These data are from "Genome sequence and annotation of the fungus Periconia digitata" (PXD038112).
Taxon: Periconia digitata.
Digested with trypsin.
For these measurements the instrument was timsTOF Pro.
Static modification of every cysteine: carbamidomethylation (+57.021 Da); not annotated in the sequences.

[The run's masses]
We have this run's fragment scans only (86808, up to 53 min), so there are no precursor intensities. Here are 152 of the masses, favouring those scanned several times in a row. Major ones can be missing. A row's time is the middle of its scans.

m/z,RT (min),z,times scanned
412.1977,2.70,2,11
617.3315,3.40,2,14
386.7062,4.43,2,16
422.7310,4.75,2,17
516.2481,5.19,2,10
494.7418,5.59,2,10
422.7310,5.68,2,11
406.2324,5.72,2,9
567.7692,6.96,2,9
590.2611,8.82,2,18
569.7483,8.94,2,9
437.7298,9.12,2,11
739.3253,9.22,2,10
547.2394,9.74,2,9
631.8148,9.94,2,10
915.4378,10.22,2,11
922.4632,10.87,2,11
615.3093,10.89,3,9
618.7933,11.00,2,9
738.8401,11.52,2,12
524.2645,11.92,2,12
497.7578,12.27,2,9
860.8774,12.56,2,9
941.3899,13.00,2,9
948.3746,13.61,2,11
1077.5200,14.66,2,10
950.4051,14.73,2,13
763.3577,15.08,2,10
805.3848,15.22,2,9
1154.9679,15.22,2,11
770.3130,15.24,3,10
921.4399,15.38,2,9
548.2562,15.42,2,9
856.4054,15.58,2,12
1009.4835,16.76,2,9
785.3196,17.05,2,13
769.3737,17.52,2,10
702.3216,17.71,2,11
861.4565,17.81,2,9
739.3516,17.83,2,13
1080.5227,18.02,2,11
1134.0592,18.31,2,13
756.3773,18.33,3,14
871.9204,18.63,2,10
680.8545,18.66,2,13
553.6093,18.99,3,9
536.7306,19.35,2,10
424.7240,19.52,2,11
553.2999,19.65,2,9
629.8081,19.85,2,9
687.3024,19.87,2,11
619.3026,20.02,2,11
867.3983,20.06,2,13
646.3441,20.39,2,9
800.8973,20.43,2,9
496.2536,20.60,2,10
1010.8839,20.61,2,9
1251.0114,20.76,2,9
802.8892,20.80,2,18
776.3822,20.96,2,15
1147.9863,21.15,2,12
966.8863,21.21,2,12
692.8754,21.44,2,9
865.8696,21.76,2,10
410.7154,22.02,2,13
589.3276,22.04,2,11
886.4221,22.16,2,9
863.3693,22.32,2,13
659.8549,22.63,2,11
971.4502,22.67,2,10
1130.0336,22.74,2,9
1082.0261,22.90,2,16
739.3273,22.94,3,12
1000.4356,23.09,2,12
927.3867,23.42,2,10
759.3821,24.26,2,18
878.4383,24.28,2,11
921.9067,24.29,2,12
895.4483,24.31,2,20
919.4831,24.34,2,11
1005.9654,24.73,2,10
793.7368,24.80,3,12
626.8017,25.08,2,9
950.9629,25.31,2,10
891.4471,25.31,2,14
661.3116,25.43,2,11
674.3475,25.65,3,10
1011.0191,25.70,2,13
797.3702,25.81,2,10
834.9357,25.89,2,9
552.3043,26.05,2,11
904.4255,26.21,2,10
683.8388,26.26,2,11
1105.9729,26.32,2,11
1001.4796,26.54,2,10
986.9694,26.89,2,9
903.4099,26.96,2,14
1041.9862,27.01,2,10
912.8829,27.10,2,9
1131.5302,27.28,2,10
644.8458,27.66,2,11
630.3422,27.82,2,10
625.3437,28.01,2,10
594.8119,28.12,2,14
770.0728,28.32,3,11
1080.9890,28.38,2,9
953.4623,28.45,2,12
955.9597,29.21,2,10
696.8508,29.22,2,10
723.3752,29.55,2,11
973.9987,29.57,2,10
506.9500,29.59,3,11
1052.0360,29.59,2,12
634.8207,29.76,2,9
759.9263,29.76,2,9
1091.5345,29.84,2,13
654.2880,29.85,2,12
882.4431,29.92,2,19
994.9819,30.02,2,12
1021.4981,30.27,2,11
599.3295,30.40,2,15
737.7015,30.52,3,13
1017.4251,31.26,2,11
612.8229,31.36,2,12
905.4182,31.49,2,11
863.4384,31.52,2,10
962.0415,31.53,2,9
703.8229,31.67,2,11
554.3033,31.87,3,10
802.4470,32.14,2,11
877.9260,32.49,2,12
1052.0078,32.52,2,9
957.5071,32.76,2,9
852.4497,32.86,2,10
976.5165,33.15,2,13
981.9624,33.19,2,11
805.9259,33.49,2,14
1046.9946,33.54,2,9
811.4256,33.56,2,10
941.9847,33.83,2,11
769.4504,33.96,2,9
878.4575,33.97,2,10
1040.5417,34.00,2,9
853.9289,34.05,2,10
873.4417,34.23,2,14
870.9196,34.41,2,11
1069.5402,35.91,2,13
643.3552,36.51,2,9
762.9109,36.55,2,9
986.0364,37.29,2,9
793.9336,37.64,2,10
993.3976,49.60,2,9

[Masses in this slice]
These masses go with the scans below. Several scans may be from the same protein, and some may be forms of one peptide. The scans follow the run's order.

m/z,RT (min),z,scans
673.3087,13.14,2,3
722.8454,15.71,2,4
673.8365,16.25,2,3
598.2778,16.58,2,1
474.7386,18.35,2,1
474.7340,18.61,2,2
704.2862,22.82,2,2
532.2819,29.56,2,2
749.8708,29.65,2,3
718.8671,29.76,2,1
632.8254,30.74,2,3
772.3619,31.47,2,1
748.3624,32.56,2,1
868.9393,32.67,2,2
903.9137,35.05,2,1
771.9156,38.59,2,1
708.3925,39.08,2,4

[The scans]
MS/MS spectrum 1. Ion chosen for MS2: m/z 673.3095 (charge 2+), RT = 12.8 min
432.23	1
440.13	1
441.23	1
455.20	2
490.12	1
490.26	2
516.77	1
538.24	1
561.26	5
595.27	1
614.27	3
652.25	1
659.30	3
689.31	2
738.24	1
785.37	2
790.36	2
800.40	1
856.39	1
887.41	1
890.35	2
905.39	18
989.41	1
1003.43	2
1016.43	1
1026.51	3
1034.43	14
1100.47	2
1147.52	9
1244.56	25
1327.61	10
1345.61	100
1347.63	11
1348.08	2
Potential peptides:
1) TPLEDTQAEDAR (0.99)
Source protein: GB1/RHD3-type G domain-containing protein (SEY1, A0A9W4U740)
Fragment matches: precursor = 1345.61, y11 = 1244.56, y8 = 905.39, y9 = 1034.43, y10 = 1147.52, y5 = 561.26, y11-NH3²⁺ = 614.27, y6 = 689.31, y7 = 790.36, b10 = 1100.47, b7 = 785.37, b5-H2O = 538.24, y9-H2O = 1016.43, b8 = 856.39, b4 = 441.23

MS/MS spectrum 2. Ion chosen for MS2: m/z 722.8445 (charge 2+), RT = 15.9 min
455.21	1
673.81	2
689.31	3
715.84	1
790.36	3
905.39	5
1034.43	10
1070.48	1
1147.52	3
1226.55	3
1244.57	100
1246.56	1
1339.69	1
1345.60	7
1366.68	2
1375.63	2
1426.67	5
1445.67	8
Relative to scan 1, this peptide measures about 99.07 Da heavier. Recurring here: scan 1's y6, y7, y8, y9, y10 and y11.
Potential peptides:
1) VTPLEDTQAEDAR (0.99)
Source protein: GB1/RHD3-type G domain-containing protein (SEY1, A0A9W4U740)
Fragment matches: y11 = 1244.57, y9 = 1034.43, y12 = 1345.60, y8 = 905.39, y10 = 1147.52, y11-H2O = 1226.55, y7 = 790.36, y6 = 689.31

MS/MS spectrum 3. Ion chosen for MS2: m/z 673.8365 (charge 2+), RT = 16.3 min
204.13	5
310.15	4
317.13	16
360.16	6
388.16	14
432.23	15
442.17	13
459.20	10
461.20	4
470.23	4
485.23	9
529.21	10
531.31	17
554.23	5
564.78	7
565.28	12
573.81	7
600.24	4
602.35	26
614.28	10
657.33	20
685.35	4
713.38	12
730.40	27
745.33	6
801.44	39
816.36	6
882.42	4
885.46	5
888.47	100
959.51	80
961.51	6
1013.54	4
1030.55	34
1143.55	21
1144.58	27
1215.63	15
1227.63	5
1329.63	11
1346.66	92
Potential peptides:
1) MANAASAQAVDIGK (0.99)
Source protein: GB1/RHD3-type G domain-containing protein (SEY1, A0A9W4U740)
Fragment matches: y9 = 888.47, precursor = 1346.66, y10 = 959.51, y8 = 801.44, y11 = 1030.55, y7 = 730.40, y12 = 1144.58, y6 = 602.35, b12 = 1143.55, y5 = 531.31, b3 = 317.13, y4 = 432.23, y13 = 1215.63, b4 = 388.16, b5-NH3 = 442.17, y7-NH3 = 713.38, b6-NH3 = 529.21, b5 = 459.20, b9 = 816.36, b8 = 745.33, y2 = 204.13, b7-NH3 = 600.24, y11-NH3 = 1013.54

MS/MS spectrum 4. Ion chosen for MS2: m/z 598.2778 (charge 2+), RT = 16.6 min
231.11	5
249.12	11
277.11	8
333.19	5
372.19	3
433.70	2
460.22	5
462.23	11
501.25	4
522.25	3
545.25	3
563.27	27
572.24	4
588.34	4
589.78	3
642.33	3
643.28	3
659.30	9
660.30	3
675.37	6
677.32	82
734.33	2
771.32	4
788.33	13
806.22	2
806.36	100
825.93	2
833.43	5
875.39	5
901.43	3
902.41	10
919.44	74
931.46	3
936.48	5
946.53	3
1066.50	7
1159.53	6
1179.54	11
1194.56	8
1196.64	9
Potential peptides:
1) EFLENTETGR (0.99)
Source protein: GB1/RHD3-type G domain-containing protein (SEY1, A0A9W4U740)
Fragment matches: y7 = 806.36, y6 = 677.32, y8 = 919.44, y5 = 563.27, y7-H2O = 788.33, a2 = 249.12, y4 = 462.23, y8-NH3 = 902.41, y6-H2O = 659.30, b2 = 277.11, y9 = 1066.50, y3 = 333.19, y8²⁺ = 460.22, y8-H2O = 901.43, y6-NH3 = 660.30, b3-H2O = 372.19, y5-H2O = 545.25, b6 = 734.33

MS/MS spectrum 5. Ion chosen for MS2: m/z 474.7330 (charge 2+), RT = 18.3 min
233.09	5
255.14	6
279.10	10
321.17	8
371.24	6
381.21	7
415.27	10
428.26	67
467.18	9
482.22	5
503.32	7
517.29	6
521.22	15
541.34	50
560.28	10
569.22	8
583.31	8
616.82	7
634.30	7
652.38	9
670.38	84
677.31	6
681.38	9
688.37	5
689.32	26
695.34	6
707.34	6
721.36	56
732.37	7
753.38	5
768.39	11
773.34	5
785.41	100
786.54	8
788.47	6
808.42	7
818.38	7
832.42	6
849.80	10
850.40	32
Potential peptides:
1) YDELGVPR (0.90)
Source protein: GB1/RHD3-type G domain-containing protein (SEY1, A0A9W4U740)
Fragment matches: y7 = 785.41, y6 = 670.38, y4 = 428.26, y5 = 541.34, b4 = 521.22, y7-NH3 = 768.39, b2 = 279.10, y6-H2O = 652.38, y3 = 371.24, b6 = 677.31

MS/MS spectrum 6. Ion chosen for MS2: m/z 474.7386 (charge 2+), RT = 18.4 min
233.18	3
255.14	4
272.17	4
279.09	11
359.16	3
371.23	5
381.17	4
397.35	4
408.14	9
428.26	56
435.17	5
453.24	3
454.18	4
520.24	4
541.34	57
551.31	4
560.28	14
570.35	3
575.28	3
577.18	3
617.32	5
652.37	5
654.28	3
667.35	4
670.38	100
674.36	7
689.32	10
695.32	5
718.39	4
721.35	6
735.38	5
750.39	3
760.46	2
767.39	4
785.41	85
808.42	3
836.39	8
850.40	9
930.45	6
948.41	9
The same precursor as scan 5 and at about the same time. Shared peaks include scan 5's b2, y4, y5, y6 and y7.
Potential peptides:
1) YDELGVPR (0.99)
Source protein: GB1/RHD3-type G domain-containing protein (SEY1, A0A9W4U740)
Fragment matches: y6 = 670.38, y7 = 785.41, y5 = 541.34, y4 = 428.26, b2 = 279.09, b3 = 408.14, y3 = 371.23, y6-H2O = 652.37, y7-H2O = 767.39, y2-NH3 = 255.14, y2 = 272.17

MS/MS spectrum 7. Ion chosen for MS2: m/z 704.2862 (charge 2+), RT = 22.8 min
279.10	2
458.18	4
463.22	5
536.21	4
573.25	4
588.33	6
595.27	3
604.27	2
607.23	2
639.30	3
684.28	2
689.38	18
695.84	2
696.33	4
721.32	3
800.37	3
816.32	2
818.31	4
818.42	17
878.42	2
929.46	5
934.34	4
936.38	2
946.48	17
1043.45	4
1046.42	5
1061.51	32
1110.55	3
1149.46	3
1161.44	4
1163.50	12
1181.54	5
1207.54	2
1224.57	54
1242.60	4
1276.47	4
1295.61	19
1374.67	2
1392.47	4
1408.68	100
Potential peptides:
1) KSDGADEDDLDDI (0.90)
Source protein: GB1/RHD3-type G domain-containing protein (SEY1, A0A9W4U740)
Fragment matches: b10 = 1046.42, b8 = 818.31, b11 = 1161.44, b12 = 1276.47, y7-H2O = 816.32
Probably co-isolated: LAYDQETDNLVK/2 at m/z 704.85, with b4 = 463.22, y5 = 588.33, y8 = 946.48, y9 = 1061.51, y10 = 1224.57, y11 = 1295.61

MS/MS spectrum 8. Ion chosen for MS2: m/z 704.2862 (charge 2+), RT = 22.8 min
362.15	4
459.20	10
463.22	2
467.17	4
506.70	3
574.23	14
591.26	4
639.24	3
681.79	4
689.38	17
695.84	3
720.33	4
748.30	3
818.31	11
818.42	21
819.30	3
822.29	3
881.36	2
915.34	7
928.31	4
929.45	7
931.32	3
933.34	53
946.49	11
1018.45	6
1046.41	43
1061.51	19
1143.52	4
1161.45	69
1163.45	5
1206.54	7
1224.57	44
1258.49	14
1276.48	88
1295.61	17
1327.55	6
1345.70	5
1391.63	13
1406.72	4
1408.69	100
The same precursor as scan 7 and at about the same time. Recurring here: that scan's b8, b10, b11 and b12.
Potential peptides:
1) KSDGADEDDLDDI (0.90)
Source protein: GB1/RHD3-type G domain-containing protein (SEY1, A0A9W4U740)
Fragment matches: b12 = 1276.48, b11 = 1161.45, b9 = 933.34, b10 = 1046.41, b12-H2O = 1258.49, b8 = 818.31, b9-H2O = 915.34, b9²⁺ = 467.17, y3 = 362.15
Probably co-isolated: LAYDQETDNLVK/2 at m/z 704.85, with b4 = 463.22, y6 = 689.38, y7 = 818.42, y9 = 1061.51, y10 = 1224.57, y11 = 1295.61

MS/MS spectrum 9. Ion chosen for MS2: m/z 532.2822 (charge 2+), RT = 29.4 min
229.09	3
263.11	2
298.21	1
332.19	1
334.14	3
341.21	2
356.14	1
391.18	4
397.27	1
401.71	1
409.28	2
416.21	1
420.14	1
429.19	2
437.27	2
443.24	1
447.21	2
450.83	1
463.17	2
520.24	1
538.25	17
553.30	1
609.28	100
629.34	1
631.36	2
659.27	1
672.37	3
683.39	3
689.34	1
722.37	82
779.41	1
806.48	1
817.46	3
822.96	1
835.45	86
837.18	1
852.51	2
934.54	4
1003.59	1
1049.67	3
Potential peptides:
1) EVLIAFDEK (0.99)
Source protein: GB1/RHD3-type G domain-containing protein (SEY1, A0A9W4U740)
Fragment matches: y5 = 609.28, y7 = 835.45, y6 = 722.37, y4 = 538.25, y3 = 391.18, AFD internal = 334.14, b4-H2O = 437.27, IAF internal = 332.19, y4-H2O = 520.24

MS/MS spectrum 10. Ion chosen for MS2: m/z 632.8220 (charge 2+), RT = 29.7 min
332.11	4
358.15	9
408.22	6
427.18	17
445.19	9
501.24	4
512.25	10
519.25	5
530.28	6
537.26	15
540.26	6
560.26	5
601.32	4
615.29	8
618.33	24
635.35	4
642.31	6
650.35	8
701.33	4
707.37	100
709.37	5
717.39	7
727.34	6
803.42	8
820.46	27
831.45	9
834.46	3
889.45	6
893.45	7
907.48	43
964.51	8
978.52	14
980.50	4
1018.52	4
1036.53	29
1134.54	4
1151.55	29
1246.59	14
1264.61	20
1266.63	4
Potential peptides:
1) LDESIGLEFNK (0.99)
Source protein: GB1/RHD3-type G domain-containing protein (SEY1, A0A9W4U740)
Fragment matches: y6 = 707.37, y8 = 907.48, y9 = 1036.53, y10 = 1151.55, y7 = 820.46, b4-H2O = 427.18, y4 = 537.26, b3 = 358.15, b4 = 445.19, y5 = 650.35, b6 = 615.29, y7-NH3 = 803.42, y3 = 408.22, b5-H2O = 540.26, y4-H2O = 519.25, y9-H2O = 1018.52, y10-NH3 = 1134.54, DES internal = 332.11

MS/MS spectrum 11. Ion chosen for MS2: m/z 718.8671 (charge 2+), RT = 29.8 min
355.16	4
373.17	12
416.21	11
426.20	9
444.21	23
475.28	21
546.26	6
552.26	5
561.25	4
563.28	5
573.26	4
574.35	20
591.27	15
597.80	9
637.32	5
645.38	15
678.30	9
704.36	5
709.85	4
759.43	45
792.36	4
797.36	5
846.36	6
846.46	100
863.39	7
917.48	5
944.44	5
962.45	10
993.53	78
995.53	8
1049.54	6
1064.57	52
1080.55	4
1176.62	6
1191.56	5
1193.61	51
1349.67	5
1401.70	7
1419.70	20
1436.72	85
Potential peptides:
1) SGVEAFSNAVSAAVK (0.99)
Source protein: GB1/RHD3-type G domain-containing protein (SEY1, A0A9W4U740)
Fragment matches: y9 = 846.46, precursor = 1436.72, y10 = 993.53, y11 = 1064.57, y12 = 1193.61, y8 = 759.43, b5 = 444.21, y5 = 475.28, y6 = 574.35, b6 = 591.27, y7 = 645.38, b4 = 373.17, a5 = 416.21, b10 = 962.45, b5-H2O = 426.20, b7 = 678.30, b9 = 863.39, b9-NH3 = 846.36, b13 = 1191.56, a6 = 563.28, b10-H2O = 944.44, b4-H2O = 355.16, b6-H2O = 573.26, b8 = 792.36

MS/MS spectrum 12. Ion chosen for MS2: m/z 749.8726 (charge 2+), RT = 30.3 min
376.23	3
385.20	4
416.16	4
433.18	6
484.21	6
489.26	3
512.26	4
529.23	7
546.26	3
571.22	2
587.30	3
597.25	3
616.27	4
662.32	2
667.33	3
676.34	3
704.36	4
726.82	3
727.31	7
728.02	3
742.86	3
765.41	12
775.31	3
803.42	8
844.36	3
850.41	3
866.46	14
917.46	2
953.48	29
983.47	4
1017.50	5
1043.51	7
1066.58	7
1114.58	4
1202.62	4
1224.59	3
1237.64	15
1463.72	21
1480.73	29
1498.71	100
Potential peptides:
1) FNGNLSTYLNVEK (0.99)
Source protein: GB1/RHD3-type G domain-containing protein (SEY1, A0A9W4U740)
Fragment matches: y8 = 953.48, y11 = 1237.64, y7 = 866.46, y6 = 765.41, y9 = 1066.58, b5-NH3 = 529.23, b4 = 433.18, b6-NH3 = 616.27, b4-NH3 = 416.16, y12²⁺ = 676.34, b5 = 546.26, y12-H2O²⁺ = 667.33, y4 = 489.26

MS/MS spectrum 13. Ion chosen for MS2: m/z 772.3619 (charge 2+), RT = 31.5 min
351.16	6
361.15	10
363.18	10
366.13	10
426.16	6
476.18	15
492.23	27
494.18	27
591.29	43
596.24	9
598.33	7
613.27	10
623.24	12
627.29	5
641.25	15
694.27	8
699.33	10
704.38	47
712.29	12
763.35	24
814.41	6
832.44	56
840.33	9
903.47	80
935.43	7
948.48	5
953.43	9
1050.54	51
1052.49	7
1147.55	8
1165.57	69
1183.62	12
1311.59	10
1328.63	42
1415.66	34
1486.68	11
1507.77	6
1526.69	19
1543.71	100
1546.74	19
Potential peptides:
1) GASYDFAQIVESEK (0.99)
Source protein: GB1/RHD3-type G domain-containing protein (SEY1, A0A9W4U740)
Fragment matches: precursor = 1543.71, y8 = 903.47, y10 = 1165.57, y7 = 832.44, y9 = 1050.54, y6 = 704.38, y5 = 591.29, y11 = 1328.63, y12 = 1415.66, b5 = 494.18, y4 = 492.23, precursor-H2O²⁺ = 763.35, b6 = 641.25, b5-H2O = 476.18, b7 = 712.29, b6-H2O = 623.24, y12-H2O²⁺ = 699.33, y3 = 363.18, y11-NH3 = 1311.59, SYD internal = 366.13, b4-H2O = 361.15, b9 = 953.43, b7-H2O = 694.27, y10-H2O = 1147.55, b10 = 1052.49, b9-H2O = 935.43, YDF internal = 426.16, y7-H2O = 814.41

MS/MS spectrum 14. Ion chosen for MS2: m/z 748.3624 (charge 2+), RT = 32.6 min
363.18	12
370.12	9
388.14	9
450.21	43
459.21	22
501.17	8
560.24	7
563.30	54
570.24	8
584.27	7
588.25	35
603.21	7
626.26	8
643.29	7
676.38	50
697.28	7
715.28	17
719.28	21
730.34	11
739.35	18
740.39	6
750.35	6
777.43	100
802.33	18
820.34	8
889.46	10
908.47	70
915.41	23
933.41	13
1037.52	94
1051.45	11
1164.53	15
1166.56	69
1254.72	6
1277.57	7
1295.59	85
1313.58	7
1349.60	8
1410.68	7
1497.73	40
Potential peptides:
1) SLEEEMTILSDTK (0.99)
Source protein: GB1/RHD3-type G domain-containing protein (SEY1, A0A9W4U740)
Fragment matches: y7 = 777.43, y9 = 1037.52, y11 = 1295.59, y8 = 908.47, y10 = 1166.56, y5 = 563.30, y6 = 676.38, y4 = 450.21, b5 = 588.25, b8-H2O = 915.41, b4 = 459.21, b6 = 719.28, precursor-H2O²⁺ = 739.35, b7-H2O = 802.33, b8 = 933.41, y3 = 363.18, b5-H2O = 570.24, b7 = 820.34, b12 = 1349.60, y11-H2O = 1277.57

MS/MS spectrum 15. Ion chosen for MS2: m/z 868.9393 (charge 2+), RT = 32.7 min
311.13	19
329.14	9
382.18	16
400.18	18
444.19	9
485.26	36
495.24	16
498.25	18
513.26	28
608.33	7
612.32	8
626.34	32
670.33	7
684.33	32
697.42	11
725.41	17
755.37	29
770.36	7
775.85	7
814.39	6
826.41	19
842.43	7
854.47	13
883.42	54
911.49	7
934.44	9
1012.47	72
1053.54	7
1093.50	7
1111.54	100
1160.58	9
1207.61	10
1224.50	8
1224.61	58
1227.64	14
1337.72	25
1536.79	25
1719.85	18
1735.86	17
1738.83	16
Potential peptides:
1) EAQAILVEGAAWSTYK (0.99)
Source protein: GB1/RHD3-type G domain-containing protein (SEY1, A0A9W4U740)
Fragment matches: y10 = 1111.54, y9 = 1012.47, y11 = 1224.61, y8 = 883.42, y5 = 684.33, b6 = 626.34, y6 = 755.37, b5 = 513.26, y12 = 1337.72, y14 = 1536.79, y7 = 826.41, b3-H2O = 311.13, y4 = 498.25, b4 = 400.18, b7 = 725.41, b4-H2O = 382.18, b5-H2O = 495.24, b8 = 854.47, a7 = 697.42, y11-NH3 = 1207.61, b3 = 329.14, b6-H2O = 608.33, b11 = 1053.54, b9 = 911.49, y10-H2O = 1093.50

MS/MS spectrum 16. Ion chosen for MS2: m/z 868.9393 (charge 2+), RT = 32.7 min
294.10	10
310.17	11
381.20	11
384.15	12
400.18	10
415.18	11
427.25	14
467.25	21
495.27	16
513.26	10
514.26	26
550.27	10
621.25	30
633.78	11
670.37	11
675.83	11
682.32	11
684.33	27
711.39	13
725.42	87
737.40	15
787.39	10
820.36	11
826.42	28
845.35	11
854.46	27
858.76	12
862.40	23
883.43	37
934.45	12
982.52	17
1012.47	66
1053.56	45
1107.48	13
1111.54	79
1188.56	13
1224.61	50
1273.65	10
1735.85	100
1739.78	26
The same precursor as scan 15 and at about the same time. Recurring here: scan 15's b8, b11, y5, y7, y8, y9, y10 and y11.
Potential peptides:
1) EAQAILVEGAAWSTYK (0.95)
Source protein: GB1/RHD3-type G domain-containing protein (SEY1, A0A9W4U740)
Fragment matches: b7 = 725.42, y10 = 1111.54, y9 = 1012.47, y11 = 1224.61, b11 = 1053.56, y8 = 883.43, y7 = 826.42, y5 = 684.33, b8 = 854.46, b10 = 982.52, y2 = 310.17, b5 = 513.26, b4 = 400.18

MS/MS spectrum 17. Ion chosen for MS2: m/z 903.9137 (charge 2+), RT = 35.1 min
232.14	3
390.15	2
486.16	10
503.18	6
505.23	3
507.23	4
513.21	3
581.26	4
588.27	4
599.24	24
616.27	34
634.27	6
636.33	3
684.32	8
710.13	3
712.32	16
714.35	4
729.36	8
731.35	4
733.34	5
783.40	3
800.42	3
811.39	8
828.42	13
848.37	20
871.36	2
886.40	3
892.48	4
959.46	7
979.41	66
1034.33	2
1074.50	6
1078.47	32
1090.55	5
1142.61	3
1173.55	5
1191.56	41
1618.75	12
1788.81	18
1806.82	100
Potential peptides:
1) GMAENILVMDVEGTDGR (0.99)
Source protein: GB1/RHD3-type G domain-containing protein (SEY1, A0A9W4U740)
Fragment matches: precursor = 1806.82, y9 = 979.41, y11 = 1191.56, b6 = 616.27, y10 = 1078.47, b6-NH3 = 599.24, y8 = 848.37, b7-NH3 = 712.32, b8 = 828.42, y15 = 1618.75, b5-NH3 = 486.16, b7 = 729.36, b8-NH3 = 811.39, b9 = 959.46, y6 = 634.27, b10 = 1074.50, b5 = 503.18, y7 = 733.34, b11 = 1173.55, a6 = 588.27, y5 = 505.23, a8 = 800.42, y2 = 232.14

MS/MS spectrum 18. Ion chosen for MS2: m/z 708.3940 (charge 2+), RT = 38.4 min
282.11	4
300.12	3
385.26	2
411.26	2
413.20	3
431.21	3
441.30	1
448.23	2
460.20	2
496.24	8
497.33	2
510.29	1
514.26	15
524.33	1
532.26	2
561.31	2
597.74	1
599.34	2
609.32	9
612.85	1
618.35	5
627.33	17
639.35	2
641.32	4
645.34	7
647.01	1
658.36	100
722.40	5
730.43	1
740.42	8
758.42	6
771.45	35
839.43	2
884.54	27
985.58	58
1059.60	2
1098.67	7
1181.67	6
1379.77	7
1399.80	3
Potential peptides:
1) ESTITLIPLLCR (0.99)
Source protein: GB1/RHD3-type G domain-containing protein (SEY1, A0A9W4U740)
Fragment matches: y5 = 658.36, y8 = 985.58, y6 = 771.45, y7 = 884.54, b6-H2O = 627.33, b5-H2O = 514.26, b7-H2O = 740.42, b6 = 645.34, y9 = 1098.67, b7 = 758.42, b4 = 431.21, b3-H2O = 300.12, b4-H2O = 413.20, y3 = 448.23, b5 = 532.26, y4 = 561.31, ITLI internal = 441.30

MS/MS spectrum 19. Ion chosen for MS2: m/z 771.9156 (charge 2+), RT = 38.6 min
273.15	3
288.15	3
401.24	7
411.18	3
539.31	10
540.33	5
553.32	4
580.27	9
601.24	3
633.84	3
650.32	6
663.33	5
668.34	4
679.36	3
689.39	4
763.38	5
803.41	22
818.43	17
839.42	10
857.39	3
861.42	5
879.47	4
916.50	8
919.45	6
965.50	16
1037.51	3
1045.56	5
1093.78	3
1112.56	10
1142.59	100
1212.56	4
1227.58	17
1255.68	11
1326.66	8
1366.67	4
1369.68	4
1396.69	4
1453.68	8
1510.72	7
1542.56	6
Potential peptides:
1) SSIIPELGAIMNAAR (0.90)
Source protein: GB1/RHD3-type G domain-containing protein (SEY1, A0A9W4U740)
Fragment matches: y11 = 1142.59, y8 = 803.41, y12 = 1255.68, y9 = 916.50, b4 = 401.24, b3 = 288.15

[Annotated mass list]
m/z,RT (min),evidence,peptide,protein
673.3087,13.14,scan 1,TPLEDTQAEDAR,SEY1
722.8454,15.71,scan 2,VTPLEDTQAEDAR,SEY1
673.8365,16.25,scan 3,MANAASAQAVDIGK,SEY1
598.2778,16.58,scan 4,EFLENTETGR,SEY1
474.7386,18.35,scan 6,YDELGVPR,SEY1
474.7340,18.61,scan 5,YDELGVPR,SEY1
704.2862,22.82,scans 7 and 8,KSDGADEDDLDDI,SEY1
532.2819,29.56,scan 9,EVLIAFDEK,SEY1
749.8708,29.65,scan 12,FNGNLSTYLNVEK,SEY1
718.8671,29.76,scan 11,SGVEAFSNAVSAAVK,SEY1
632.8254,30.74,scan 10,LDESIGLEFNK,SEY1
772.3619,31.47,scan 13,GASYDFAQIVESEK,SEY1
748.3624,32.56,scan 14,SLEEEMTILSDTK,SEY1
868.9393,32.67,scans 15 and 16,EAQAILVEGAAWSTYK,SEY1
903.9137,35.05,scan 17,GMAENILVMDVEGTDGR,SEY1
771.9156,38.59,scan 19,SSIIPELGAIMNAAR,SEY1
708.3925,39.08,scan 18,ESTITLIPLLCR,SEY1

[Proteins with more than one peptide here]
- Scans 1, 2, 3, 4, 5, 6, 7, 8, 9, 10, 11, 12, 13, 14, 15, 16, 17, 18 and 19: 16 peptides of GB1/RHD3-type G domain-containing protein (SEY1, A0A9W4U740). These scans cover residues 55-67, 128-144, 355-376, 380-394, 442-456, 462-475, 485-500, 537-547, 645-652, 669-680, 724-736, 817-830, 835-844 and 870-882 of its 882 residues.